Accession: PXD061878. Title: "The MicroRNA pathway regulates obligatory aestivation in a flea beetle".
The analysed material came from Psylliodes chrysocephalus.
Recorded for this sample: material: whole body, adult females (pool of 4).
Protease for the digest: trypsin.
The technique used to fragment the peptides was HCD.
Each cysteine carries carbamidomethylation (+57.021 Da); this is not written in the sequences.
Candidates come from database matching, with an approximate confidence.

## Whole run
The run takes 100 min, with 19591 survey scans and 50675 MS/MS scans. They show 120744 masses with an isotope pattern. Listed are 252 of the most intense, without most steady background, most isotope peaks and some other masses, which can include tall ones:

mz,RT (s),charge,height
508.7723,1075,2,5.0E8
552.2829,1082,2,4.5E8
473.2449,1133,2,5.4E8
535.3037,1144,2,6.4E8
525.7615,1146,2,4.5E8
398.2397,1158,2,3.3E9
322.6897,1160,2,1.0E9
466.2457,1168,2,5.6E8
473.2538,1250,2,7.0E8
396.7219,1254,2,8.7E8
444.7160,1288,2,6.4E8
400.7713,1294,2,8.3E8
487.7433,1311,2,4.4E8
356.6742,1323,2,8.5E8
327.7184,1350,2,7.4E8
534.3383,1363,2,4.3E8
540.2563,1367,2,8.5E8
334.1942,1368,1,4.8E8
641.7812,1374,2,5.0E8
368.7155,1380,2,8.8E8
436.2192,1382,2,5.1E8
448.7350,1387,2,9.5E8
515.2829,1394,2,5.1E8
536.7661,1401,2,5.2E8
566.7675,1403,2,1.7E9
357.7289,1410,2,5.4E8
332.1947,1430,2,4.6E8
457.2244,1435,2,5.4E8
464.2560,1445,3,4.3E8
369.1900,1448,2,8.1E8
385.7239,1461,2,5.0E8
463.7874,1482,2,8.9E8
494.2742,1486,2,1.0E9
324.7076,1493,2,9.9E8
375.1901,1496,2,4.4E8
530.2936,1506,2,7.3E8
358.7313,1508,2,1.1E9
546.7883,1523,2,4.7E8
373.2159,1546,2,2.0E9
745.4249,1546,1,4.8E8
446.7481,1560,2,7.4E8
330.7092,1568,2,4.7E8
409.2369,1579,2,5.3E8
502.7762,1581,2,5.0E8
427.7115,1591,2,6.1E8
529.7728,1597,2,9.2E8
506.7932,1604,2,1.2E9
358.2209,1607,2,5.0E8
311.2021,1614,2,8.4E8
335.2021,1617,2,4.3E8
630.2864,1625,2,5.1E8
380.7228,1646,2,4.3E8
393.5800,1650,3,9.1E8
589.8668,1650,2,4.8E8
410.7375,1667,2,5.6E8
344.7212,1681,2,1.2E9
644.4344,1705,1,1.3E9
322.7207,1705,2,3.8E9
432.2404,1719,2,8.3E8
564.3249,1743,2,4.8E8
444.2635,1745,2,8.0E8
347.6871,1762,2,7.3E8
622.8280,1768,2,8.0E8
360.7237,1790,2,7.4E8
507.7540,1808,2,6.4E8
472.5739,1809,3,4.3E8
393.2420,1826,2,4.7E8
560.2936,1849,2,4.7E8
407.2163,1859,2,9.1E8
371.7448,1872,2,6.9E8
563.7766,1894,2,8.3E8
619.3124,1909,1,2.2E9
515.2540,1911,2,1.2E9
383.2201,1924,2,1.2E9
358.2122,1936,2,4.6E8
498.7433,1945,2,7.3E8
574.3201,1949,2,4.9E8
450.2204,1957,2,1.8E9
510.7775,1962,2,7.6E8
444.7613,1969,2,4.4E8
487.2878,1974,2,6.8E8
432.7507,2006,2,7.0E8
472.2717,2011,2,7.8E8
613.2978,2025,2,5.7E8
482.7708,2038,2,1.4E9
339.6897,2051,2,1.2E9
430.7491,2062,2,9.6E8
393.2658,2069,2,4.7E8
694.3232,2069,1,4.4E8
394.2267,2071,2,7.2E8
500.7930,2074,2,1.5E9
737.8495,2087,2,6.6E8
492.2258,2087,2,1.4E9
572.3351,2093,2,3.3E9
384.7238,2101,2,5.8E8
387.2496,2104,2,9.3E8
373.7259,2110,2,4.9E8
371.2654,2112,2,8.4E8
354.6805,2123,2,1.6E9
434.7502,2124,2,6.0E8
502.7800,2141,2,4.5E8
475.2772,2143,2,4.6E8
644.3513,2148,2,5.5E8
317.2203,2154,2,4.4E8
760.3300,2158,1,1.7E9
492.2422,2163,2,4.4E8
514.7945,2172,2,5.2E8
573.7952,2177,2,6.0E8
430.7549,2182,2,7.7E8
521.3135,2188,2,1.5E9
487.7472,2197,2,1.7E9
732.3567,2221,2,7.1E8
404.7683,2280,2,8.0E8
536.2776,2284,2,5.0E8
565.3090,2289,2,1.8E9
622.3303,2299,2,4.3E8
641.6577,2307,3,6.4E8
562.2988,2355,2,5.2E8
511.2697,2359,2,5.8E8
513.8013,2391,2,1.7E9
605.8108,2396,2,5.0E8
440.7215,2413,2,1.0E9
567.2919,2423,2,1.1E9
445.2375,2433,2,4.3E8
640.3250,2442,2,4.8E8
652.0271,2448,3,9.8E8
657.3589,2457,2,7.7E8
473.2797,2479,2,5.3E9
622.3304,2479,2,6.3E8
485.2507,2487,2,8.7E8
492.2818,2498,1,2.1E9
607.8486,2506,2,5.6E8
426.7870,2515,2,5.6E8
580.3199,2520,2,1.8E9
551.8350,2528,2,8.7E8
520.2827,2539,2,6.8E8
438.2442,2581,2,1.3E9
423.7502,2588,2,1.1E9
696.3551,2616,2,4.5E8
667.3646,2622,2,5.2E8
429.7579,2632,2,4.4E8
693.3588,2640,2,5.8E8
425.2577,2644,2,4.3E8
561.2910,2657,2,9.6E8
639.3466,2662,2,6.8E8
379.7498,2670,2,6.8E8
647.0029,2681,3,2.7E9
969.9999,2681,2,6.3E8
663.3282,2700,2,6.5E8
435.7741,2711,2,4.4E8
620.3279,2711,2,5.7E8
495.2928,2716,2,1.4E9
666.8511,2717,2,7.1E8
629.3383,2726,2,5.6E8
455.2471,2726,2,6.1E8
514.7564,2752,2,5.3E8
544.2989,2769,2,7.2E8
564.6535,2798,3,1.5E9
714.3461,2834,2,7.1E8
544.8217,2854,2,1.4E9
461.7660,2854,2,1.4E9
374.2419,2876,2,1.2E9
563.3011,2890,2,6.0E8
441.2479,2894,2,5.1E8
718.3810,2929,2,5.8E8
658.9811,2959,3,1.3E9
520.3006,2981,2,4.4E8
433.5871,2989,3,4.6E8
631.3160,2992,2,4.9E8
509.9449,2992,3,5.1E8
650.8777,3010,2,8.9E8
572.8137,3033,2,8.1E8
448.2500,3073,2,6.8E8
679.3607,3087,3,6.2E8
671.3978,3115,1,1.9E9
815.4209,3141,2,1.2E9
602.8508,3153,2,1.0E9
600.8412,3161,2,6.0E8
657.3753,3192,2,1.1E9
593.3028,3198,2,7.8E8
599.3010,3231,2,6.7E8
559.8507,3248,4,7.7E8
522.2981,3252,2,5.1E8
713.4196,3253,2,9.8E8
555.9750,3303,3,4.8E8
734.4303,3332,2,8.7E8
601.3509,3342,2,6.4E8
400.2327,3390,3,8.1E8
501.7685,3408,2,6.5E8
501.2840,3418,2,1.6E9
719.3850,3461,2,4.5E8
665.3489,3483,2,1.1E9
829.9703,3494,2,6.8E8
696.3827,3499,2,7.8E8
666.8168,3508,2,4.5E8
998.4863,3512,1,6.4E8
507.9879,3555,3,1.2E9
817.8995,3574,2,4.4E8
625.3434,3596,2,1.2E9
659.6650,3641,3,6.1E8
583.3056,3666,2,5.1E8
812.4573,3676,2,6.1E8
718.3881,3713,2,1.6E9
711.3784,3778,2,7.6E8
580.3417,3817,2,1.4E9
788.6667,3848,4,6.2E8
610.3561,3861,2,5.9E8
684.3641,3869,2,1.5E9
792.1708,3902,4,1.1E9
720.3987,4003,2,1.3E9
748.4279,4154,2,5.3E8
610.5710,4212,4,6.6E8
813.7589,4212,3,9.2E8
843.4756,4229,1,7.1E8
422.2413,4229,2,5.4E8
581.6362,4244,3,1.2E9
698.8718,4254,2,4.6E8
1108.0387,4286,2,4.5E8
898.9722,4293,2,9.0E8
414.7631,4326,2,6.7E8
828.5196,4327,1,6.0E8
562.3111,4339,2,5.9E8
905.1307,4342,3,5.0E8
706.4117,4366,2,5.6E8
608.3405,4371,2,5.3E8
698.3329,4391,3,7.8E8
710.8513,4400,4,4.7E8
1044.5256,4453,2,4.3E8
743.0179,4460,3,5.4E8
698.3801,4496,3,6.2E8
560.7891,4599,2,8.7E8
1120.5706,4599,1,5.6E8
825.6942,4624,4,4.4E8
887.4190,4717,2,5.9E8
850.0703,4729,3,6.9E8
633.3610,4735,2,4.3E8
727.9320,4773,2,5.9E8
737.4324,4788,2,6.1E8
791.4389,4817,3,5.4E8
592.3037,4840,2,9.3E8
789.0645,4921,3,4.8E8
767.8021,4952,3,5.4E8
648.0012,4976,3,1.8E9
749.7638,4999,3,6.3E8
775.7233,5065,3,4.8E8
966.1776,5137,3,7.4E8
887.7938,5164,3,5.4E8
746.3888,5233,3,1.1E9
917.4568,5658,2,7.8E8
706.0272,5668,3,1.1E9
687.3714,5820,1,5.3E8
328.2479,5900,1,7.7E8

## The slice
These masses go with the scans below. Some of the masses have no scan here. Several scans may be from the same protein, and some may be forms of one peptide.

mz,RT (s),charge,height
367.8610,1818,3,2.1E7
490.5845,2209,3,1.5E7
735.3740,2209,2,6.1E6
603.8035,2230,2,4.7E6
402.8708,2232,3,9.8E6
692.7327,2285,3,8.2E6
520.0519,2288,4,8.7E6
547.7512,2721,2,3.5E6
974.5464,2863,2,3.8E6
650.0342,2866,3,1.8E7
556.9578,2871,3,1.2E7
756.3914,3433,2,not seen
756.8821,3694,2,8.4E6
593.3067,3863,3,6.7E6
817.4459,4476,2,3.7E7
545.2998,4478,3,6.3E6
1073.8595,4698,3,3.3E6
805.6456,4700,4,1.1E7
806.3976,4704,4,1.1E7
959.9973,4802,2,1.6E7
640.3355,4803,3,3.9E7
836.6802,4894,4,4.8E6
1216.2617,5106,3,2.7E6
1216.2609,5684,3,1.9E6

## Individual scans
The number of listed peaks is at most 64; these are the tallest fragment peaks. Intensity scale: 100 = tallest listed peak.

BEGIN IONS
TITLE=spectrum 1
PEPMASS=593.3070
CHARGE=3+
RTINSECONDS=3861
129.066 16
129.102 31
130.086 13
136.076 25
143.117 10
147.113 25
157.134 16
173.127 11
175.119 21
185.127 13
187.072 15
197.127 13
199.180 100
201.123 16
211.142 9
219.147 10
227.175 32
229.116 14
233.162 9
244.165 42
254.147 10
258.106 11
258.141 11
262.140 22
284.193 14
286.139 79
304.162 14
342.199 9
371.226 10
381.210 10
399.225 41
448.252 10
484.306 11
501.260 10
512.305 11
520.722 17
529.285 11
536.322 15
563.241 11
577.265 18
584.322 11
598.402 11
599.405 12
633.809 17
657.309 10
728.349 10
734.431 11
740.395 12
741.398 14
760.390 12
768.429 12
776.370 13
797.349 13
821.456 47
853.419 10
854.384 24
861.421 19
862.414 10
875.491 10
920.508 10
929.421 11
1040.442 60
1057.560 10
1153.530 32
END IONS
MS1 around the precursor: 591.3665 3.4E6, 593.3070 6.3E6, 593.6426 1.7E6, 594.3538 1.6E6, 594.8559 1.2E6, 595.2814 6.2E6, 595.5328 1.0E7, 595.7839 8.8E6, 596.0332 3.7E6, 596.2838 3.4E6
Proposed peptide: ILDGLLLGEGPHWDDK (99%)
Source protein: Regucalcin (PSYICH_LOCUS8466, A0A9P0CXQ7)
Identified fragments: a2 (199.180), LDG internal (286.139), y9 (1040.442), b4 (399.225), b2 (227.175), y10 (1153.530), y1-18 (129.102), y1 (147.113), y7 (854.384), y2 (262.140), y10(2+) (577.265), y9(2+) (520.722), y11(2+) (633.809), y14(2+) (776.370), y1-17 (130.086), y6 (797.349), y4 (563.241), b5 (512.305), a4 (371.226), b4-18 (381.210), b3 (342.199)

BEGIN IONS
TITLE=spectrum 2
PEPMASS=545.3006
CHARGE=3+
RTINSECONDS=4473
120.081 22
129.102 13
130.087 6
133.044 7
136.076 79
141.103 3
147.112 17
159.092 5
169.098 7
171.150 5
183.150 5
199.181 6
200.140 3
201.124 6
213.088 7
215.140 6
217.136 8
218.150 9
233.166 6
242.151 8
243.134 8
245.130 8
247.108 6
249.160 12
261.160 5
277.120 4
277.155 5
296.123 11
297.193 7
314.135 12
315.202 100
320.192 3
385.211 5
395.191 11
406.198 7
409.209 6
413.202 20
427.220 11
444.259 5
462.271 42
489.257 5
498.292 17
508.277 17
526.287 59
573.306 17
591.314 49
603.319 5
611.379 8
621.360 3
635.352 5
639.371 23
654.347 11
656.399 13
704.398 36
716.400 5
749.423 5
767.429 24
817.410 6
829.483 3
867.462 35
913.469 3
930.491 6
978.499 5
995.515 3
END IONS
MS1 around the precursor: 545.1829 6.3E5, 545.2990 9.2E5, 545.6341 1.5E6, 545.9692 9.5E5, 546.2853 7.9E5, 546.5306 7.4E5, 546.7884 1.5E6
Proposed peptide: IPDTVLQYIEFPAK (99%)
Source protein: Regucalcin (PSYICH_LOCUS8466, A0A9P0CXQ7)
Identified fragments: y3 (315.202), imm Y (136.076), b5 (526.287), y5 (591.314), y4 (462.271), y6 (704.398), y7 (867.462), b7 (767.429), b6 (639.371), imm F (120.081), PDTV internal (413.202), b5-18 (508.277), y1 (147.112), y5-18 (573.306), a5 (498.292), y1-18 (129.102), YI-28 internal (249.160), PDT internal (314.135), b4 (427.220), PDTVLQ internal (654.347), PDT-18 internal (296.123), y2 (218.150), FP-28 internal (217.136), a6 (611.379), IE internal (243.134), FP internal (245.130), LQ internal (242.151), y3-18 (297.193), YIE internal (406.198), PA internal (169.098), PD internal (213.088), y1-17 (130.087), IE-28 internal (215.140), b8 (930.491), y2-17 (201.124), b4-18 (409.209), y8-18(2+) (489.257), YI internal (277.155), y8-17 (978.499), y4-18 (444.259), b7-18 (749.423), a2 (183.150), EF internal (277.120), b6-18 (621.360), y8 (995.515), PA-28 internal (141.103), y2-18 (200.140), b8-17 (913.469)

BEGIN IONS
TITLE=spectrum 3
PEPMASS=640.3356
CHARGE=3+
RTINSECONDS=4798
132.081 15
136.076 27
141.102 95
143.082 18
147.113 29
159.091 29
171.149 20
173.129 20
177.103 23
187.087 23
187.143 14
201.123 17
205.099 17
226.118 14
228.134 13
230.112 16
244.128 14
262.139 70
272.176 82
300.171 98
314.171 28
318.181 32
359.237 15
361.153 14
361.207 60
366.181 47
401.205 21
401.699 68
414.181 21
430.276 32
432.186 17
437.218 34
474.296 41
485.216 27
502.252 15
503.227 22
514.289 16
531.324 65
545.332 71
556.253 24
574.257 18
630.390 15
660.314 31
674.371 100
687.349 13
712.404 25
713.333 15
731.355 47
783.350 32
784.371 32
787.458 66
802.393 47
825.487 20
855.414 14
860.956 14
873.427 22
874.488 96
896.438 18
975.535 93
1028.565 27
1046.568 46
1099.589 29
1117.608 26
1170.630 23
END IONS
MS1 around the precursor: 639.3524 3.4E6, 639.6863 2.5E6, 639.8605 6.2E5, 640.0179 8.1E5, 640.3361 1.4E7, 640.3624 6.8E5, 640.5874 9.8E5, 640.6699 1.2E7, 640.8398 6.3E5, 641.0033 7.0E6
Proposed peptide: IWAGTMAAAATSLEALVDK (99%)
Source protein: Regucalcin (PSYICH_LOCUS8466, A0A9P0CXQ7)
Identified fragments: y6 (674.371), b2 (300.171), y8 (874.488), y9 (975.535), a2 (272.176), y5 (545.332), y2 (262.139), y7 (787.458), y3 (361.207), b7 (731.355), b8 (802.393), y10 (1046.568), y4 (474.296), b8-18 (784.371), b6 (660.314), imm W (159.091), y11-18 (1099.589), y1 (147.113), LEA internal (314.171), y10-18 (1028.565), y11 (1117.608), y12-18 (1170.630), b9 (873.427), SLEA internal (401.205), SL-28 internal (173.129), AA internal (143.082), SL internal (201.123), AGT internal (230.112), AGTM internal (361.153), b9-18 (855.414), y2-18 (244.128), y14-17(2+) (687.349)
Probably co-isolated: GFLINLIDSPGHVDFSSEVTAALR (4+), giving b2 (205.099), b3 (318.181), y3 (359.237), y4 (430.276), y5 (531.324), y6 (630.390)

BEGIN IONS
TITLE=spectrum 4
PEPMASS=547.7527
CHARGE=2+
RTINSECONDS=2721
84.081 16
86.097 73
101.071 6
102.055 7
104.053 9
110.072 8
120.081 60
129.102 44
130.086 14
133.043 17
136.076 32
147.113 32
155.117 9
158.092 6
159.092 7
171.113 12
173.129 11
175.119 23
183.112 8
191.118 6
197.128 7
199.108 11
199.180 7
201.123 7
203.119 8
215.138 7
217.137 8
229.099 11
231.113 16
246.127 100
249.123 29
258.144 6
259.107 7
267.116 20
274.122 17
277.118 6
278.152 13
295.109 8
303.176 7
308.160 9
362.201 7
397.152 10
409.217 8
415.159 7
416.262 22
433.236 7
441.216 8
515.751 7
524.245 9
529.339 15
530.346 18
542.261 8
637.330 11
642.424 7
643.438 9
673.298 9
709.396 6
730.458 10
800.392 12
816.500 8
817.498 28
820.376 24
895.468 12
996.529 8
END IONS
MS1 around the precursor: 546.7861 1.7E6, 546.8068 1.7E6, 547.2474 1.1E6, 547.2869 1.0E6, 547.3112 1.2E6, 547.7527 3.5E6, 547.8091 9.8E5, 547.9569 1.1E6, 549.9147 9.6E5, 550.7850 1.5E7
Proposed peptide: M[Oxidation]FYIDSFR (90%)
Source protein: Regucalcin (PSYICH_LOCUS8466, A0A9P0CXQ7)
Identified fragments: imm L/I (86.097), imm F (120.081), imm Y (136.076), y1 (175.119), a2 (267.116), b2-64 (231.113), y6 (800.392), y5 (637.330), y4 (524.245), imm M (104.053), b2 (295.109), y3 (409.217), precursor-64(2+) (515.751), y1-17 (158.092)

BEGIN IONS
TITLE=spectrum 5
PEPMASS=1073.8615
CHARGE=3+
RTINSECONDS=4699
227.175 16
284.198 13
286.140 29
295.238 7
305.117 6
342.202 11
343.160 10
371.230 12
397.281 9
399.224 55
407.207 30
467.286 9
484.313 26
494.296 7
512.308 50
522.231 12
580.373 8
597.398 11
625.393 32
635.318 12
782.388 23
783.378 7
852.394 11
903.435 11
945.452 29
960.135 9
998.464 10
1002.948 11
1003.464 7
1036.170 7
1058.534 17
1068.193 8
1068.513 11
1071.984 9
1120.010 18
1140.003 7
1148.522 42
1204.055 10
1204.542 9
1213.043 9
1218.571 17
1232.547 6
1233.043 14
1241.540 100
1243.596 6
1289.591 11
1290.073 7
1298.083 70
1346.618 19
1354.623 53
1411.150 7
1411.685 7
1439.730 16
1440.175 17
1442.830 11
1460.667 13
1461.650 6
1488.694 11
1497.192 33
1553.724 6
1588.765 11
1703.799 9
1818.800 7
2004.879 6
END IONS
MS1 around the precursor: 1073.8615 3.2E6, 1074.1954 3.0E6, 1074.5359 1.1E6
Against scan 1, this peptide measures about 1441.66 Da heavier. The peaks in common include scan 1's b2, b3, b4 and b5. Shifted by that mass, divided by the ion's charge: that scan's y1 to 1588.765 (y12 here), y2 to 1703.799 (y13 here), y4 to 2004.879 (y15 here), y9(2+) to 1241.540 (y20(2+) here), y10(2+) to 1298.083 (y21(2+) here).
Proposed peptide: ILDGLLLGEGPHWDDKNQCLYFLDMTR (99%)
Source protein: Regucalcin (PSYICH_LOCUS8466, A0A9P0CXQ7)
Identified fragments: y20(2+) (1241.540), y21(2+) (1298.083), b4 (399.224), y22(2+) (1354.623), b5 (512.308), y18(2+) (1148.522), y25(2+) (1497.192), b6 (625.393), y3 (407.207), y7 (945.452), LDG internal (286.140), a5 (484.313), y6 (782.388), y10 (1346.618), y17(2+) (1120.010), y9 (1218.571), y8 (1058.534), b2 (227.175), y20-17(2+) (1233.043), y11 (1460.667), GLL internal (284.198), a4 (371.230), y4 (522.231), y5 (635.318), y13(2+) (852.394), y12 (1588.765), y15(2+) (1002.948), y25-17(2+) (1488.694), b3 (342.202), y21-17(2+) (1289.591), a6 (597.398), y25(3+) (998.464), y19-18(2+) (1204.055), y19-17(2+) (1204.542), GLLL internal (397.281), y19(2+) (1213.043), y13 (1703.799), precursor-17(3+) (1068.193), y26(3+) (1036.170), b5-18 (494.296), y14 (1818.800), y18-17(2+) (1140.003), y23(2+) (1411.150), y26(2+) (1553.724), y15 (2004.879), y20-18(2+) (1232.547)

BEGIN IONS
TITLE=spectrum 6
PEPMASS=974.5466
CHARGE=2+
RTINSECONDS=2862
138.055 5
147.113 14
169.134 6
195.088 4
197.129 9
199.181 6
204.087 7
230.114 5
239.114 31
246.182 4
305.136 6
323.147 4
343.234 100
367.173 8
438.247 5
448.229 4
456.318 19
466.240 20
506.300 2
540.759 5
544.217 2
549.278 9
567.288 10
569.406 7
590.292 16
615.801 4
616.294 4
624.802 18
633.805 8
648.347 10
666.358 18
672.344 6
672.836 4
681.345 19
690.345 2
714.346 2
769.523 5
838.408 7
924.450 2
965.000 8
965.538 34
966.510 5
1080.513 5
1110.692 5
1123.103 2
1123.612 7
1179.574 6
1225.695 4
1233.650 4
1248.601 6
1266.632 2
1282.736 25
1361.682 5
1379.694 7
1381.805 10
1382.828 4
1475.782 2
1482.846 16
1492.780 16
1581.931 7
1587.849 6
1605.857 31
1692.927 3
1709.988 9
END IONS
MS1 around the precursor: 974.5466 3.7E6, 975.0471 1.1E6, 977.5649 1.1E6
Proposed peptide: HTQVTVGDQNVSIIIPVK (99%)
Source protein: Regucalcin (PSYICH_LOCUS8466, A0A9P0CXQ7)
Identified fragments: y3 (343.234), precursor-18(2+) (965.538), b2 (239.114), b15 (1605.857), y12 (1282.736), b4 (466.240), b13-18(2+) (681.345), y4 (456.318), b6 (666.358), b12-18(2+) (624.802), y14 (1482.846), b11(2+) (590.292), b14 (1492.780), y1 (147.113), y13 (1381.805), b6-18 (648.347), b5 (567.288), b5-18 (549.278), y16 (1709.988), PV internal (197.129), b12(2+) (633.805), b3 (367.173), b8 (838.408), b13 (1379.694), y5 (569.406), y15 (1581.931), b11 (1179.574), PV-28 internal (169.134), b12-18 (1248.601), b15-18 (1587.849), y7 (769.523), b10 (1080.513), b13-18 (1361.682), a4 (438.247), b10(2+) (540.759), y10 (1110.692), TQ internal (230.114), b4-18 (448.229), y2 (246.182), b13(2+) (690.345)

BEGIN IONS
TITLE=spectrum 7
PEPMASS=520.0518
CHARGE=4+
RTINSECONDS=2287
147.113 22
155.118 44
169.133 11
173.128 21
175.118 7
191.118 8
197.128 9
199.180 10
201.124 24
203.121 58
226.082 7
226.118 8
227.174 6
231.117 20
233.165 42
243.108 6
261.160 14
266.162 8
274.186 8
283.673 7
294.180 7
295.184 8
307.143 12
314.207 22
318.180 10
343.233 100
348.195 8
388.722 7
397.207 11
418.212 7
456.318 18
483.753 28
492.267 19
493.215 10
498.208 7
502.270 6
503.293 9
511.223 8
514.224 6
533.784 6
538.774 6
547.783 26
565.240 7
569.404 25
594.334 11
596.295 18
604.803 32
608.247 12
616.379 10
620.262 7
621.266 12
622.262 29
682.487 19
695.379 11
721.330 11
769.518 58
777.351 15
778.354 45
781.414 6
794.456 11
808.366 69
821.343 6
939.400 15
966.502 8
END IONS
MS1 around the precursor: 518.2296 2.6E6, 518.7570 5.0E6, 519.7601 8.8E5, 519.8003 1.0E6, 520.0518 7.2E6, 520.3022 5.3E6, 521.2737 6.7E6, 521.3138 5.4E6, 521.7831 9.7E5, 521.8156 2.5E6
Proposed peptide: KHTQVTVGDQNVSIIIPVK with an M+1 precursor (99%)
Source protein: Regucalcin (PSYICH_LOCUS8466, A0A9P0CXQ7)
Identified fragments: y3 (343.233), y7 (769.518), b11(2+) (604.803), b9(2+) (483.753), b10(2+) (547.783), y5 (569.404), y1 (147.113), SII internal (314.207), y6 (682.487), b11-17(2+) (596.295), y4 (456.318), b7 (794.456), b6 (695.379), b5 (594.334), b9 (966.502), b2 (266.162), b6(2+) (348.195), b7-18(2+) (388.722), b10-18(2+) (538.774)

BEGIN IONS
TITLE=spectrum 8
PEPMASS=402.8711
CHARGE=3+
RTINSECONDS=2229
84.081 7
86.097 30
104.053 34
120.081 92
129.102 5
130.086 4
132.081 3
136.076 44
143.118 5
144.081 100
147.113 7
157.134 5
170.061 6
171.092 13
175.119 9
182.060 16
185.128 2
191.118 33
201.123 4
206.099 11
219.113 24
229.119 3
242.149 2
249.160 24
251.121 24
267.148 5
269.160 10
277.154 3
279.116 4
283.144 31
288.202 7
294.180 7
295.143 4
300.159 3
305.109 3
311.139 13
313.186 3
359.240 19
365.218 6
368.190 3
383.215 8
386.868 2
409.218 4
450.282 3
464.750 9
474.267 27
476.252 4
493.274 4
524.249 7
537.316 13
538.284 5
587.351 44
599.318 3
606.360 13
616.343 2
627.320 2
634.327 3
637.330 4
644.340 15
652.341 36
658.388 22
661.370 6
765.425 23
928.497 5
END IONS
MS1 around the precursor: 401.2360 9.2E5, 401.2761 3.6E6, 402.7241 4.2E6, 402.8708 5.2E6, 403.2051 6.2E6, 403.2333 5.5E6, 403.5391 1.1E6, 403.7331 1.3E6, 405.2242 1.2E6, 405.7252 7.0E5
Proposed peptide: MFYIDSFRK (98%)
Source protein: Regucalcin (PSYICH_LOCUS8466, A0A9P0CXQ7)
Identified fragments: imm F (120.081), imm Y (136.076), y5 (652.341), imm M (104.053), imm L/I (86.097), a2 (251.121), y6 (765.425), y4 (537.316), y4(2+) (269.160), y7(2+) (464.750), y6(2+) (383.215), y1 (147.113), imm K-17 (84.081), y1-18 (129.102), y7 (928.497), y8(2+) (538.284), b2 (279.116), y1-17 (130.086), y3 (450.282), y5-18 (634.327)

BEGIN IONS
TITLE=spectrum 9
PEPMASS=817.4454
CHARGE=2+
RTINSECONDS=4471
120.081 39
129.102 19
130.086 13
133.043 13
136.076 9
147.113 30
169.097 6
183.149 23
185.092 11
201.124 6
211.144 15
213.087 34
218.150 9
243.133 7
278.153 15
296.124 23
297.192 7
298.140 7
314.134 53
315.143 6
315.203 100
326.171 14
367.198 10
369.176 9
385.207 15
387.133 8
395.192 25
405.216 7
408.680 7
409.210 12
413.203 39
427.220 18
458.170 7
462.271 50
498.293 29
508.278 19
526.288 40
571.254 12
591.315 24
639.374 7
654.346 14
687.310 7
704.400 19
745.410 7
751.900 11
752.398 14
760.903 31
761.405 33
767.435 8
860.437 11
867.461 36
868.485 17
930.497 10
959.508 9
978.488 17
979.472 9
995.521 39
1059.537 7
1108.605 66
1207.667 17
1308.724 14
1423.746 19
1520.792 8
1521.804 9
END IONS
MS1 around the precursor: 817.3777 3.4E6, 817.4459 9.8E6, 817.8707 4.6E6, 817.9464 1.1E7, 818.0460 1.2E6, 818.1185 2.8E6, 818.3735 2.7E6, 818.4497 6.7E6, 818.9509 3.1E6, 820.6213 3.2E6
Same neutral mass as scan 2, at another charge and at about the same time. Shared peaks include that scan's y1, y2, y3, y4, y5, y6, y7 and y8.
Proposed peptide: IPDTVLQYIEFPAK (99%)
Source protein: Regucalcin (PSYICH_LOCUS8466, A0A9P0CXQ7)
Identified fragments: y3 (315.203), y9 (1108.605), PDT internal (314.134), y4 (462.271), b5 (526.288), imm F (120.081), y8 (995.521), PDTV internal (413.203), y7 (867.461), PD internal (213.087), y13(2+) iso1 (761.405), y13(2+) (760.903), y1 (147.113), a5 (498.293), y5 (591.315), PDT-18 internal (296.124), a2 (183.149), y1-18 (129.102), b5-18 (508.278), y6 (704.400), y12 (1423.746), b4 (427.220), y10 (1207.667), y8-17 (978.488), b2 (211.144), PDTVLQ internal (654.346), y13-17(2+) (752.398), y11 (1308.724), b3 (326.171), y1-17 (130.086), b4-18 (409.210), PD-28 internal (185.092), y13-18(2+) (751.900), b8 (930.497), imm Y (136.076), y13 iso1 (1521.804), y2 (218.150), b7 (767.435), y13 (1520.792), b6 (639.374), IE internal (243.133), y3-18 (297.192), LQY internal (405.216), y2-17 (201.124), PA internal (169.097)

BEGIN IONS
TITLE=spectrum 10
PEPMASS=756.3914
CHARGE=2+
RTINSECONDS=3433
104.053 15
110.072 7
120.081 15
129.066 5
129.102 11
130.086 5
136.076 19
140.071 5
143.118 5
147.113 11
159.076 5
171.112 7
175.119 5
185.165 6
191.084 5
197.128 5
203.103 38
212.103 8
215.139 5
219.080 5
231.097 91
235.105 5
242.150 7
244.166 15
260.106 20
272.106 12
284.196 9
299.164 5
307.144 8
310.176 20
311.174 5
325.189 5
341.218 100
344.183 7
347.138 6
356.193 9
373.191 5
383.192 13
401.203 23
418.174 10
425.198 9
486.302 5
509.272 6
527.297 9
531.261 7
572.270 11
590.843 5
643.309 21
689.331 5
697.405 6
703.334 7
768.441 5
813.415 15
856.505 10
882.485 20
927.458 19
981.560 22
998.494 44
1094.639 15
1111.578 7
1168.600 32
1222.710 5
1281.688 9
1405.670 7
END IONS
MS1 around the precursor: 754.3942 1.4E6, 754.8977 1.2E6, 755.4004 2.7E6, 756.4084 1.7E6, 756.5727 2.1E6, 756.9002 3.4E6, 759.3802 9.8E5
Proposed peptide: TEIGIANGIAFDYK (99%)
Source protein: Regucalcin (PSYICH_LOCUS8466, A0A9P0CXQ7)
Identified fragments: b2 (231.097), y9 (998.494), a2 (203.103), y11 (1168.600), b4 (401.203), y5 (643.309), y2 (310.176), imm Y (136.076), y8 (927.458), imm F (120.081), y7 (813.415), b4-18 (383.192), y1 (147.113), y4 (572.270), y1-18 (129.102), y12 (1281.688), GIAN internal (356.193), IGI internal (284.196), GIA internal (242.150), IG internal (171.112), b3 (344.183), y10 (1111.578), y1-17 (130.086), IG-28 internal (143.118)

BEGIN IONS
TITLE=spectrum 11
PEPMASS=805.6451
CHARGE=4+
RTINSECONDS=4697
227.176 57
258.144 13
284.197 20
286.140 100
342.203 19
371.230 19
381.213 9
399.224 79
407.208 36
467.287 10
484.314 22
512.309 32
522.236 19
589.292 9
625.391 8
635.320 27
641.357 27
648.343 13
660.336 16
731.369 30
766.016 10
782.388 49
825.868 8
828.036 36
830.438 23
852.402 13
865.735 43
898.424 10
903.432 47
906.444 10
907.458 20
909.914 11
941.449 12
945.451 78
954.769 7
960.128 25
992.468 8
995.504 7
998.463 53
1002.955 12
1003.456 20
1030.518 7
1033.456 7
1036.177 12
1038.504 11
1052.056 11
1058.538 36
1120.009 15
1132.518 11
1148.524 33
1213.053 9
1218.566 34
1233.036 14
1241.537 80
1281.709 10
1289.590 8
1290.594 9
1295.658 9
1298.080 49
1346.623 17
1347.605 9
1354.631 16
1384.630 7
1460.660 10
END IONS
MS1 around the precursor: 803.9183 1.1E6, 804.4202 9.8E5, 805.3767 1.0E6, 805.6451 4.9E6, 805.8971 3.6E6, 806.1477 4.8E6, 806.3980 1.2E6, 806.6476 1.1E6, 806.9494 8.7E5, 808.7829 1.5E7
Same neutral mass as scan 5, in a different charge state and at about the same time. The peaks in common include that scan's y17(2+), y18(2+), y19(2+), y20(2+), y21(2+), y22(2+), y25(3+) and y26(3+).
Proposed peptide: ILDGLLLGEGPHWDDKNQCLYFLDMTR (99%)
Source protein: Regucalcin (PSYICH_LOCUS8466, A0A9P0CXQ7)
Identified fragments: LDG internal (286.140), y20(2+) (1241.537), b4 (399.224), y7 (945.451), b2 (227.176), y25(3+) (998.463), y21(2+) (1298.080), y6 (782.388), y22(3+) (903.432), y21(3+) (865.735), y3 (407.208), y20(3+) (828.036), y8 (1058.538), y9 (1218.566), y18(2+) (1148.524), b5 (512.309), y5 (635.320), y24(3+) (960.128), a5 (484.314), y15(2+) iso1 (1003.456), GLL internal (284.197), a4 (371.230), b3 (342.203), y4 (522.236), y10 (1346.623), y22(2+) (1354.631), y17(2+) (1120.009), y20-17(2+) (1233.036), y13(2+) (852.402), y15(2+) (1002.955), y26(3+) (1036.177), y14(2+) (909.914), y11 (1460.660), y18(3+) (766.016), y19(2+) (1213.053), b4-18 (381.213), b6 (625.391), y21-17(2+) (1289.590)

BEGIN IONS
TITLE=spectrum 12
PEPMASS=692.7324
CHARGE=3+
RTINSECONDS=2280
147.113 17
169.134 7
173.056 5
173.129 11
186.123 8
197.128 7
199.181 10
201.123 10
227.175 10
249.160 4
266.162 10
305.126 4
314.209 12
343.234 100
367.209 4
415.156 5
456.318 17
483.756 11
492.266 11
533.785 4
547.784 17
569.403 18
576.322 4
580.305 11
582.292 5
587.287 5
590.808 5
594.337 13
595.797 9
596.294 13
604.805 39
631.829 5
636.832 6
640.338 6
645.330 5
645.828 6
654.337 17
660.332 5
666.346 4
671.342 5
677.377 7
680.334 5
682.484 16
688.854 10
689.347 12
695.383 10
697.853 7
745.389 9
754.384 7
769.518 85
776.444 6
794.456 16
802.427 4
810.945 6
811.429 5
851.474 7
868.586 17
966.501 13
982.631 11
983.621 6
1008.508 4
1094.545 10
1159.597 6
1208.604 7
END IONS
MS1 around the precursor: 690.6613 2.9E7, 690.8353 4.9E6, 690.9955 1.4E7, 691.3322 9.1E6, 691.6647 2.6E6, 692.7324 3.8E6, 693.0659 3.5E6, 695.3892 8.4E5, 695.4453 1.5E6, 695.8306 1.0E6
Against scan 6, this peptide measures about 128.10 Da heavier. Recurring here: that scan's y1, y3, y4, y5 and y7. Moved by the same mass: that scan's b2 to 367.209 (b3 here), b4 to 594.337 (b5 here), b5 to 695.383 (b6 here), b6 to 794.456 (b7 here), b8 to 966.501 (b9 here).
Proposed peptide: KHTQVTVGDQNVSIIIPVK (99%)
Source protein: Regucalcin (PSYICH_LOCUS8466, A0A9P0CXQ7)
Identified fragments: y3 (343.234), y7 (769.518), b11(2+) (604.805), y5 (569.403), b12(2+) (654.337), y1 (147.113), b10(2+) (547.784), y4 (456.318), y8 (868.586), y6 (682.484), b7 (794.456), b11-17(2+) (596.294), b9 (966.501), b5 (594.337), SII internal (314.209), b13-17(2+) (689.347), VT-28 internal (173.129), b9(2+) (483.756), y9 (982.631), b13-18(2+) (688.854), II internal (227.175), II-28 internal (199.181), VT internal (201.123), b2 (266.162), b6 (695.383), b11-18(2+) (595.797), b14-18(2+) (745.389), b11 (1208.604), b13(2+) (697.853), b8 (851.474), PV internal (197.128), PV-28 internal (169.134), b6-18 (677.377), b15(2+) (810.945), b7-18 (776.444), b12-17(2+) (645.828), b12-18(2+) (645.330), GD internal (173.056), GDQN internal (415.156), b3 (367.209), b5-18 (576.322), b15-17(2+) (802.427)

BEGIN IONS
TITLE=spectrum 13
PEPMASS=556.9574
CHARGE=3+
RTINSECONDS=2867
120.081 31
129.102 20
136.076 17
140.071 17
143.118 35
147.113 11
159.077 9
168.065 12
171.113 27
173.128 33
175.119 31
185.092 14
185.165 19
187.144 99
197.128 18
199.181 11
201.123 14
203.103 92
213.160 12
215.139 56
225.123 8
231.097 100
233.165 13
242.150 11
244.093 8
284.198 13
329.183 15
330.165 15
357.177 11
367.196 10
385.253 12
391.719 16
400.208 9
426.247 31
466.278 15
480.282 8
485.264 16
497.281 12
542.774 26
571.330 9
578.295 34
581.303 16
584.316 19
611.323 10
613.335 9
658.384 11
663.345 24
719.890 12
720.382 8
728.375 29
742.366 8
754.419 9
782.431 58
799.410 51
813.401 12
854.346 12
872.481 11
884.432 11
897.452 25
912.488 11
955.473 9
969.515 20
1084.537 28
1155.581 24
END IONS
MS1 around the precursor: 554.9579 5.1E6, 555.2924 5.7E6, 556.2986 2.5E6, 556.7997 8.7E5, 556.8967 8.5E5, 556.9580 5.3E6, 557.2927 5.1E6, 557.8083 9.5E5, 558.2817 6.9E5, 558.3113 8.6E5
Relative to scan 10, this peptide measures about 157.08 Da heavier. The peaks in common include scan 10's b2. Shifted by that mass: that scan's y8 to 1084.537 (y9 here), y9 to 1155.581 (y10 here).
Proposed peptide: TEIGIAN[Deamidated]GIAFDYKR (99%)
Source protein: Regucalcin (PSYICH_LOCUS8466, A0A9P0CXQ7)
Identified fragments: b2 (231.097), a2 (203.103), y6 (799.410), IG-28 internal (143.118), y10(2+) (578.295), imm F (120.081), y1 (175.119), y5 (728.375), y9 (1084.537), IG internal (171.113), y9(2+) (542.774), y10 (1155.581), y12(2+) (663.345), y8 (969.515), imm Y (136.076), y8(2+) (485.264), y4 (581.303), y3 (466.278), IGI internal (284.198), y13(2+) (719.890), GIAN[Deamidated] internal (357.177), GIA internal (242.150), y7 (912.488), y6(2+) (400.208), AN[Deamidated]G internal (244.093)

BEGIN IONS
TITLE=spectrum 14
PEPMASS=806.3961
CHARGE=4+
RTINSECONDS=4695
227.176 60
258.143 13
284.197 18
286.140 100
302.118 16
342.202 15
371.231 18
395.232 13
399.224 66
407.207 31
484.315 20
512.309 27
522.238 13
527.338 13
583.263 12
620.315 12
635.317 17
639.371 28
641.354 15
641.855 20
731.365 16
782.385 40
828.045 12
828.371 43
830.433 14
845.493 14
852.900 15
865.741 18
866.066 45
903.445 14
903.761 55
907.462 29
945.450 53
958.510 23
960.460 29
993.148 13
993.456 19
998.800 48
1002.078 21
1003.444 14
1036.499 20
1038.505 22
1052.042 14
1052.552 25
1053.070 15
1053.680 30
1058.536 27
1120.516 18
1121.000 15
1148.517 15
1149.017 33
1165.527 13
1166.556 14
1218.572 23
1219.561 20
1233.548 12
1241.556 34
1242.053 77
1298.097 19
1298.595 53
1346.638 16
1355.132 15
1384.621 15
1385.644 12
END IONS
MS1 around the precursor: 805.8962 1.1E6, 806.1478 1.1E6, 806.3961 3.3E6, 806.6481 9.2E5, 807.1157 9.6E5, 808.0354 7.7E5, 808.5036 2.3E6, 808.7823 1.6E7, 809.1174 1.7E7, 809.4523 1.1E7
Proposed peptide: ILDGLLLGEGPHWDDKN[Deamidated]QCLYFLDMTR with an M+2 precursor (75%) or ILDGLLLGEGPHWDDKNQ[Deamidated]CLYFLDMTR with an M+2 precursor (10%)
Source protein: Regucalcin (PSYICH_LOCUS8466, A0A9P0CXQ7)
Identified fragments (best match): LDG internal (286.140), y20(2+) (1242.053), b4 (399.224), b2 (227.176), y22(3+) (903.761), y7 (945.450), y21(2+) (1298.595), y25(3+) (998.800), y21(3+) (866.066), y20(3+) (828.371), y6 (782.385), y18(2+) (1149.017), y3 (407.207), y24(3+) (960.460), y8 (1058.536), b5 (512.309), y9 (1218.572), y26(3+) (1036.499), a5 (484.315), a4 (371.231), GLL internal (284.197), y17(2+) (1120.516), y5 (635.317), y10 (1346.638), WD internal (302.118), b3 (342.202), y22(2+) (1355.132), y13(2+) (852.900), y15(2+) (1003.444), y4 (522.238), y20-17(2+) (1233.548)

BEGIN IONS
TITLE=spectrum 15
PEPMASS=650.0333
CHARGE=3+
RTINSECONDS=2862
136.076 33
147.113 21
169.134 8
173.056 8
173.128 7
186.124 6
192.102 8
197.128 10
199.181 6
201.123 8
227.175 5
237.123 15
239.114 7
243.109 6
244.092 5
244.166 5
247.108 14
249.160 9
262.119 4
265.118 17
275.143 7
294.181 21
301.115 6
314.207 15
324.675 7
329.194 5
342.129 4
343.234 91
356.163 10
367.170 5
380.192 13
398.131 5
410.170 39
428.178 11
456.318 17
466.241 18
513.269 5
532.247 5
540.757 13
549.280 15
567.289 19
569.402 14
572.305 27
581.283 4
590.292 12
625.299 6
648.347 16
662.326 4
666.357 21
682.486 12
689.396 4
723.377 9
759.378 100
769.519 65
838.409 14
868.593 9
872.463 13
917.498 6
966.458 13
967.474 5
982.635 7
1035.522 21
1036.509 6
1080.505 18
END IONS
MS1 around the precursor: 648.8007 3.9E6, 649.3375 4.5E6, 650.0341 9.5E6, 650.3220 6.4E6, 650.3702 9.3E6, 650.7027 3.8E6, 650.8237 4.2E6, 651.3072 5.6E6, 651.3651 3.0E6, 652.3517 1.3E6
Same neutral mass as scan 6, in a different charge state and at about the same time. Recurring here: that scan's b10, b10(2+), b11(2+), y1, y3, y4, y5 and y7.
Proposed peptide: HTQVTVGDQNVSIIIPVK (99%)
Source protein: Regucalcin (PSYICH_LOCUS8466, A0A9P0CXQ7)
Identified fragments: y3 (343.234), y7 (769.519), b6 (666.357), y1 (147.113), b5 (567.289), b4 (466.241), b10 (1080.505), y4 (456.318), b6-18 (648.347), SII internal (314.207), b5-18 (549.280), b8 (838.409), y5 (569.402), b9 (966.458), b10(2+) (540.757), y6 (682.486), b11(2+) (590.292), PV internal (197.128), y8 (868.593), b7 (723.377), VT internal (201.123), PV-28 internal (169.134), GD internal (173.056), b6-18(2+) (324.675), y9 (982.635), VT-28 internal (173.128), b5-18(2+) (275.143), b2 (239.114), GDQ internal (301.115), b12-17(2+) (625.299), QN internal (243.109), II-28 internal (199.181), b3 (367.170), b10-17(2+) (532.247), DQ internal (244.092), II internal (227.175), b11-18(2+) (581.283)
Probably co-isolated: YTYLPFGEGPR (2+), giving b2 (265.118), y3 (329.194), y6 (662.326), y7 (759.378), y8 (872.463), y9 (1035.522)

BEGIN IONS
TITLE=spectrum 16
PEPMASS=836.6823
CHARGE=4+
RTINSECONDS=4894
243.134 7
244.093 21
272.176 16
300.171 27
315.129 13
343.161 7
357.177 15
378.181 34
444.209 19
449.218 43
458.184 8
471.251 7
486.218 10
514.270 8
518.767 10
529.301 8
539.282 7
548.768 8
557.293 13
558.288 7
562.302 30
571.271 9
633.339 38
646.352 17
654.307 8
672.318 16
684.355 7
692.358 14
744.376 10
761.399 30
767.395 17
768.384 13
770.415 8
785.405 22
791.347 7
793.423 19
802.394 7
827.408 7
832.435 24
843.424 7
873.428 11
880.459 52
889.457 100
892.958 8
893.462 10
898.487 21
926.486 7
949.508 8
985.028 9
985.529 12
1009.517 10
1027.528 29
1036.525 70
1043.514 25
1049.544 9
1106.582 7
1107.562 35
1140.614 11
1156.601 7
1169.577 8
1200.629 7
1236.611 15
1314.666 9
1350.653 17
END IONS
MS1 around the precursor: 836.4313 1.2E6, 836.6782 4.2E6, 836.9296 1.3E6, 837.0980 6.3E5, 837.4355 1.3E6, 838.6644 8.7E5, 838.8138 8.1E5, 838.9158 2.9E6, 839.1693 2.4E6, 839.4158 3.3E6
Proposed peptide: IWAGTMAAAATSLEALVDKQGTLYSFTNNAVK with an M+1 precursor (90%)
Source protein: Regucalcin (PSYICH_LOCUS8466, A0A9P0CXQ7)
Identified fragments: y8 (880.459), y17(3+) (633.339), b2 (300.171), y9 (1043.514), y7 (793.423), y6 (646.352), a2 (272.176), y18(2+) iso1 (985.529), b9 (873.428), y21-18(2+) (1140.614), y16(2+) iso1 (893.462), y19(2+) (1049.544), y18(2+) (985.028), y12 (1314.666), y16(2+) (892.958), y17(2+) (949.508), y10 (1156.601), y15(2+) (843.424), b8 (802.394)

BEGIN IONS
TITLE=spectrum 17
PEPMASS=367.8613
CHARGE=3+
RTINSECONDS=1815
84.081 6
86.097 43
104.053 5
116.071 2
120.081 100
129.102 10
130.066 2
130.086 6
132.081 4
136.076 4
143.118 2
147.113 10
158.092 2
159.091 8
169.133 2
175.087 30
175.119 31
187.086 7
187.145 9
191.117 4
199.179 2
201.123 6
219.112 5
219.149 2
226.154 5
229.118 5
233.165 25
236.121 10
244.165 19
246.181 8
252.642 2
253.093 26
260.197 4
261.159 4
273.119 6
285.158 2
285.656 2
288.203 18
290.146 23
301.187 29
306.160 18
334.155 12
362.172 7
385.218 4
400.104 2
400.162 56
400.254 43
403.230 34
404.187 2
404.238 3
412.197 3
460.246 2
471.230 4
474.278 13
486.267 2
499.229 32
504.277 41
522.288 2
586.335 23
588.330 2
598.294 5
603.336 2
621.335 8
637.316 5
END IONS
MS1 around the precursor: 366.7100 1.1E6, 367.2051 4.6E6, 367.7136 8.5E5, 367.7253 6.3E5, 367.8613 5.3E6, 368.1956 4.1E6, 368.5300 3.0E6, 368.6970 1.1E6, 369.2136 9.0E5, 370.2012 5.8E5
Proposed peptide: DHFVVTLDR (99%)
Source protein: Regucalcin (PSYICH_LOCUS8466, A0A9P0CXQ7)
Identified fragments: imm F (120.081), b3 (400.162), imm L/I (86.097), y4 (504.277), y3 (403.230), b4 (499.229), y1 (175.119), b2 (253.093), y2 (290.146), VT internal (201.123), y2-17 (273.119), b5 (598.294), LD internal (229.118), y3-18 (385.218), y1-17 (158.092), y4(2+) (252.642), y4-18 (486.267)

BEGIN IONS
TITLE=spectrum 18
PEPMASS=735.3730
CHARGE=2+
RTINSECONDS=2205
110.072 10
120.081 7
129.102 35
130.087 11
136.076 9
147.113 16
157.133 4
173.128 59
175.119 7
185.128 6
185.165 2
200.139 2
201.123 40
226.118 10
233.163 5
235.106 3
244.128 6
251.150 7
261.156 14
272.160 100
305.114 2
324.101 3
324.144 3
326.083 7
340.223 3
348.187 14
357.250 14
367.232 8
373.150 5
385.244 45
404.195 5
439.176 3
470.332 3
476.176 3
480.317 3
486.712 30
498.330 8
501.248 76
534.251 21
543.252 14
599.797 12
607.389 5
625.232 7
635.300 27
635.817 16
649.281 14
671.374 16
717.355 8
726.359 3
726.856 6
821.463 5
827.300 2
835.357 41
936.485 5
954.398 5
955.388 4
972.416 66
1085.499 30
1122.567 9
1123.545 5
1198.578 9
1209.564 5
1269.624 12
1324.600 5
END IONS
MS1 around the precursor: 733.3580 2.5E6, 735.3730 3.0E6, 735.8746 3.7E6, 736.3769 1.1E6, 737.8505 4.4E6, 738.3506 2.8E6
Proposed peptide: SIALIHWDGESNK (99%)
Source protein: Regucalcin (PSYICH_LOCUS8466, A0A9P0CXQ7)
Identified fragments: b3 (272.160), y8 (972.416), a2 (173.128), b4 (385.244), y7 (835.357), b2 (201.123), y1-18 (129.102), y9 (1085.499), y8(2+) (486.712), y5 (534.251), y1 (147.113), y9(2+) (543.252), y6 (649.281), y3 (348.187), a4 (357.250), y2 (261.156), y11 (1269.624), y10(2+) (599.797), y1-17 (130.087), imm H (110.072), b10 (1122.567), y10 (1198.578), b5 (498.330), b4-18 (367.232), IH internal (251.150), IA internal (185.128), precursor-17(2+) (726.856), y2-17 (244.128), b7 (821.463), y8-18 (954.398), b8 (936.485), IA-28 internal (157.133), y8-17 (955.388), precursor-18(2+) (726.359), a5 (470.332), HW internal (324.144), b5-18 (480.317)

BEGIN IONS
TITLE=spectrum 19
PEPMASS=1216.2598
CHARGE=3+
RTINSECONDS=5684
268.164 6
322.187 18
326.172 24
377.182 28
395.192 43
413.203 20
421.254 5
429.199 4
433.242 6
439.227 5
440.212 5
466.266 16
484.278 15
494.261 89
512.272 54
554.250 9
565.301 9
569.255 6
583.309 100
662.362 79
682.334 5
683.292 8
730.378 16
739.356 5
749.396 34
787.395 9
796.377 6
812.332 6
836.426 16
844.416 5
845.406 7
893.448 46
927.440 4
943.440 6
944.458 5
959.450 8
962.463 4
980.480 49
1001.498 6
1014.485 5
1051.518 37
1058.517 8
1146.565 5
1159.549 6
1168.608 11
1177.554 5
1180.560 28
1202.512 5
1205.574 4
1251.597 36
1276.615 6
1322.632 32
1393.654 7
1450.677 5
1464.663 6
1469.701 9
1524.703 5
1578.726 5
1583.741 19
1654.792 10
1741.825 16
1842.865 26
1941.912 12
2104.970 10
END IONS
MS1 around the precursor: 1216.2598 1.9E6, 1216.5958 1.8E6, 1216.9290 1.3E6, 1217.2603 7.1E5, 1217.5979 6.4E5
Proposed peptide: QITSVAFGGPNLDELYVTSANFAAEASGSSPGSVFR (99%)
Source protein: Regucalcin (PSYICH_LOCUS8466, A0A9P0CXQ7)
Identified fragments: b6-17 (583.309), y6 (662.362), b5-17 (512.272), y10 (980.480), y9 (893.448), y11 (1051.518), y13 (1251.597), y7 (749.396), y14 (1322.632), y12 (1180.560), y19 (1842.865), b3-17 (326.172), b4-17 (413.203), y16 (1583.741), y2 (322.187), y18 (1741.825), y8 (836.426), b7-17 (730.378), y20 (1941.912), b12-17 (1168.608), y17 (1654.792), y21 (2104.970), y15 (1469.701), b8-17 (787.395), y27(2+) (1393.654), PNLDE internal (569.255), y29(2+) (1450.677), PNLD internal (440.212), b9-17 (844.416), y3 (421.254), y10-18 (962.463)

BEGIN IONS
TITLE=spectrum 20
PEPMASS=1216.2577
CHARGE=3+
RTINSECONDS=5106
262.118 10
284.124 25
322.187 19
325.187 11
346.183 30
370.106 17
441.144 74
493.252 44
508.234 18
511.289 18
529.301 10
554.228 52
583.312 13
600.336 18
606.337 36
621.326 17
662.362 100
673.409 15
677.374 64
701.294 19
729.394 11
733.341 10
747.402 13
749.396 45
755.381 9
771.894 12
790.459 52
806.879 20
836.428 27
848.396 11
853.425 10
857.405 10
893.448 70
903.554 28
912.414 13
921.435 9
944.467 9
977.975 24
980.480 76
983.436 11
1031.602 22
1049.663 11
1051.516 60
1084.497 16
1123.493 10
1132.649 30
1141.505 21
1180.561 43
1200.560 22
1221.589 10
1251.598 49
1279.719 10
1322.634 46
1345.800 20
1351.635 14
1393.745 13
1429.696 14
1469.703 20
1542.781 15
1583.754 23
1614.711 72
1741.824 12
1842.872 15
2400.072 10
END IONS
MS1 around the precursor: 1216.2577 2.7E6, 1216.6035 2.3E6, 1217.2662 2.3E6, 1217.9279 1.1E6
The same precursor as scan 19, but 10 min earlier. Shared peaks include scan 19's y11, y12, y13, y14, y15, y16, y18 and y19.
Proposed peptide: QITSVAFGGPNLDELYVTSANFAAEASGSSPGSVFR (99%)
Source protein: Regucalcin (PSYICH_LOCUS8466, A0A9P0CXQ7)
Identified fragments: y6 (662.362), y10 (980.480), y9 (893.448), y11 (1051.516), y13 (1251.598), y14 (1322.634), y7 (749.396), y12 (1180.561), y8 (836.428), y16 (1583.754), y15 (1469.703), y2 (322.187), b6 (600.336), b5-18 (511.289), b15 (1542.781), y19 (1842.872), b14 (1429.696), b6-17 (583.312), b7 (747.402), y18 (1741.824), b7-18 (729.394), b3-18 (325.187), b5 (529.301), NF internal (262.118)

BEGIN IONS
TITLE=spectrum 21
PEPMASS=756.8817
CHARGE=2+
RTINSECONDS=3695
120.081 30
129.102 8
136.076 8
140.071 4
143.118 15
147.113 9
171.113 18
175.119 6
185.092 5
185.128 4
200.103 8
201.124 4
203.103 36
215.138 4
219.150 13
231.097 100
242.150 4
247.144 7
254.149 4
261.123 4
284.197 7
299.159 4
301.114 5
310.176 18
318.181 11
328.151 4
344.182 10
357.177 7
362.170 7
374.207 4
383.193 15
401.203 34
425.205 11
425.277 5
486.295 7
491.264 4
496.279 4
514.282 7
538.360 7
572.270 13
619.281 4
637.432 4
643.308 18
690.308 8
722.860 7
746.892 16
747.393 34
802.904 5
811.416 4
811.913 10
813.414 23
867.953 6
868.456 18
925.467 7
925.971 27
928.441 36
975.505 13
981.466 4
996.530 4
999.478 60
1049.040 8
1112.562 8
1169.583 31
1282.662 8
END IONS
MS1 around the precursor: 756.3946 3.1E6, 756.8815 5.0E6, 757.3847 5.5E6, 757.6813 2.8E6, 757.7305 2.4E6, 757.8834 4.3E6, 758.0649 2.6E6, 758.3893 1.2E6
Relative to scan 10, the neutral mass is about 0.98 Da heavier. Recurring here: that scan's b2, b3, b4, y1, y2, y4, y5 and y7. Moved by the same mass: that scan's y8 to 928.441, y9 to 999.478, y10 to 1112.562, y11 to 1169.583, y12 to 1282.662.
Proposed peptide: TEIGIAN[Deamidated]GIAFDYK (99%)
Source protein: Regucalcin (PSYICH_LOCUS8466, A0A9P0CXQ7)
Identified fragments: b2 (231.097), y9 (999.478), a2 (203.103), y8 (928.441), b4 (401.203), y11 (1169.583), imm F (120.081), y7 (813.414), IG internal (171.113), y5 (643.308), y2 (310.176), IG-28 internal (143.118), b4-18 (383.193), y4 (572.270), y3 (425.205), b3 (344.182), y1 (147.113), y1-18 (129.102), y12 (1282.662), imm Y (136.076), y10 (1112.562), IGI internal (284.197), a5 (486.295), GIAN[Deamidated] internal (357.177), b5 (514.282), b5-18 (496.279), GIA internal (242.150), y9-18 (981.466), IA internal (185.128)

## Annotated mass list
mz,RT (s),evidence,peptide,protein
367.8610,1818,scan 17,DHFVVTLDR,Regucalcin (A0A9P0CXQ7)
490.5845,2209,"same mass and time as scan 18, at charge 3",SIALIHWDGESNK,Regucalcin (A0A9P0CXQ7)
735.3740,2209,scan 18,SIALIHWDGESNK,Regucalcin (A0A9P0CXQ7)
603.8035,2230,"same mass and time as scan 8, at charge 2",MFYIDSFRK,Regucalcin (A0A9P0CXQ7)
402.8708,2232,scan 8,MFYIDSFRK,Regucalcin (A0A9P0CXQ7)
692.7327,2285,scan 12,KHTQVTVGDQNVSIIIPVK,Regucalcin (A0A9P0CXQ7)
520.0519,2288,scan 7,KHTQVTVGDQNVSIIIPVK with an M+1 precursor,Regucalcin (A0A9P0CXQ7)
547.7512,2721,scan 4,M[Oxidation]FYIDSFR,Regucalcin (A0A9P0CXQ7)
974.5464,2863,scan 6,HTQVTVGDQNVSIIIPVK,Regucalcin (A0A9P0CXQ7)
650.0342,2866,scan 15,HTQVTVGDQNVSIIIPVK,Regucalcin (A0A9P0CXQ7)
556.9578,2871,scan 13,TEIGIAN[Deamidated]GIAFDYKR,Regucalcin (A0A9P0CXQ7)
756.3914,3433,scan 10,TEIGIANGIAFDYK,Regucalcin (A0A9P0CXQ7)
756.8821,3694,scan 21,TEIGIAN[Deamidated]GIAFDYK,Regucalcin (A0A9P0CXQ7)
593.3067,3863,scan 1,ILDGLLLGEGPHWDDK,Regucalcin (A0A9P0CXQ7)
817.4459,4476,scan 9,IPDTVLQYIEFPAK,Regucalcin (A0A9P0CXQ7)
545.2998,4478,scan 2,IPDTVLQYIEFPAK,Regucalcin (A0A9P0CXQ7)
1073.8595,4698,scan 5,ILDGLLLGEGPHWDDKNQCLYFLDMTR,Regucalcin (A0A9P0CXQ7)
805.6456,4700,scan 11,ILDGLLLGEGPHWDDKNQCLYFLDMTR,Regucalcin (A0A9P0CXQ7)
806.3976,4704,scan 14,ILDGLLLGEGPHWDDKN[Deamidated]QCLYFLDMTR with an M+2 precursor (uncertain),Regucalcin (A0A9P0CXQ7)
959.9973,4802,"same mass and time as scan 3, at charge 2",IWAGTMAAAATSLEALVDK,Regucalcin (A0A9P0CXQ7)
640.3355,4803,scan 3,IWAGTMAAAATSLEALVDK,Regucalcin (A0A9P0CXQ7)
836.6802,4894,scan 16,IWAGTMAAAATSLEALVDKQGTLYSFTNNAVK with an M+1 precursor,Regucalcin (A0A9P0CXQ7)
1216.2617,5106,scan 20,QITSVAFGGPNLDELYVTSANFAAEASGSSPGSVFR,Regucalcin (A0A9P0CXQ7)
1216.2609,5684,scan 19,QITSVAFGGPNLDELYVTSANFAAEASGSSPGSVFR,Regucalcin (A0A9P0CXQ7)

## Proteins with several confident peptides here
- Scans 1, 2, 3, 4, 5, 6, 7, 8, 9, 10, 11, 12, 13, 14, 15, 16, 17, 18, 19, 20 and 21: 14 peptides of Regucalcin (PSYICH_LOCUS8466, A0A9P0CXQ7). These scans cover residues 8-34, 46-64, 68-89, 118-149, 153-167, 170-178 and 240-289 of its 305 residues.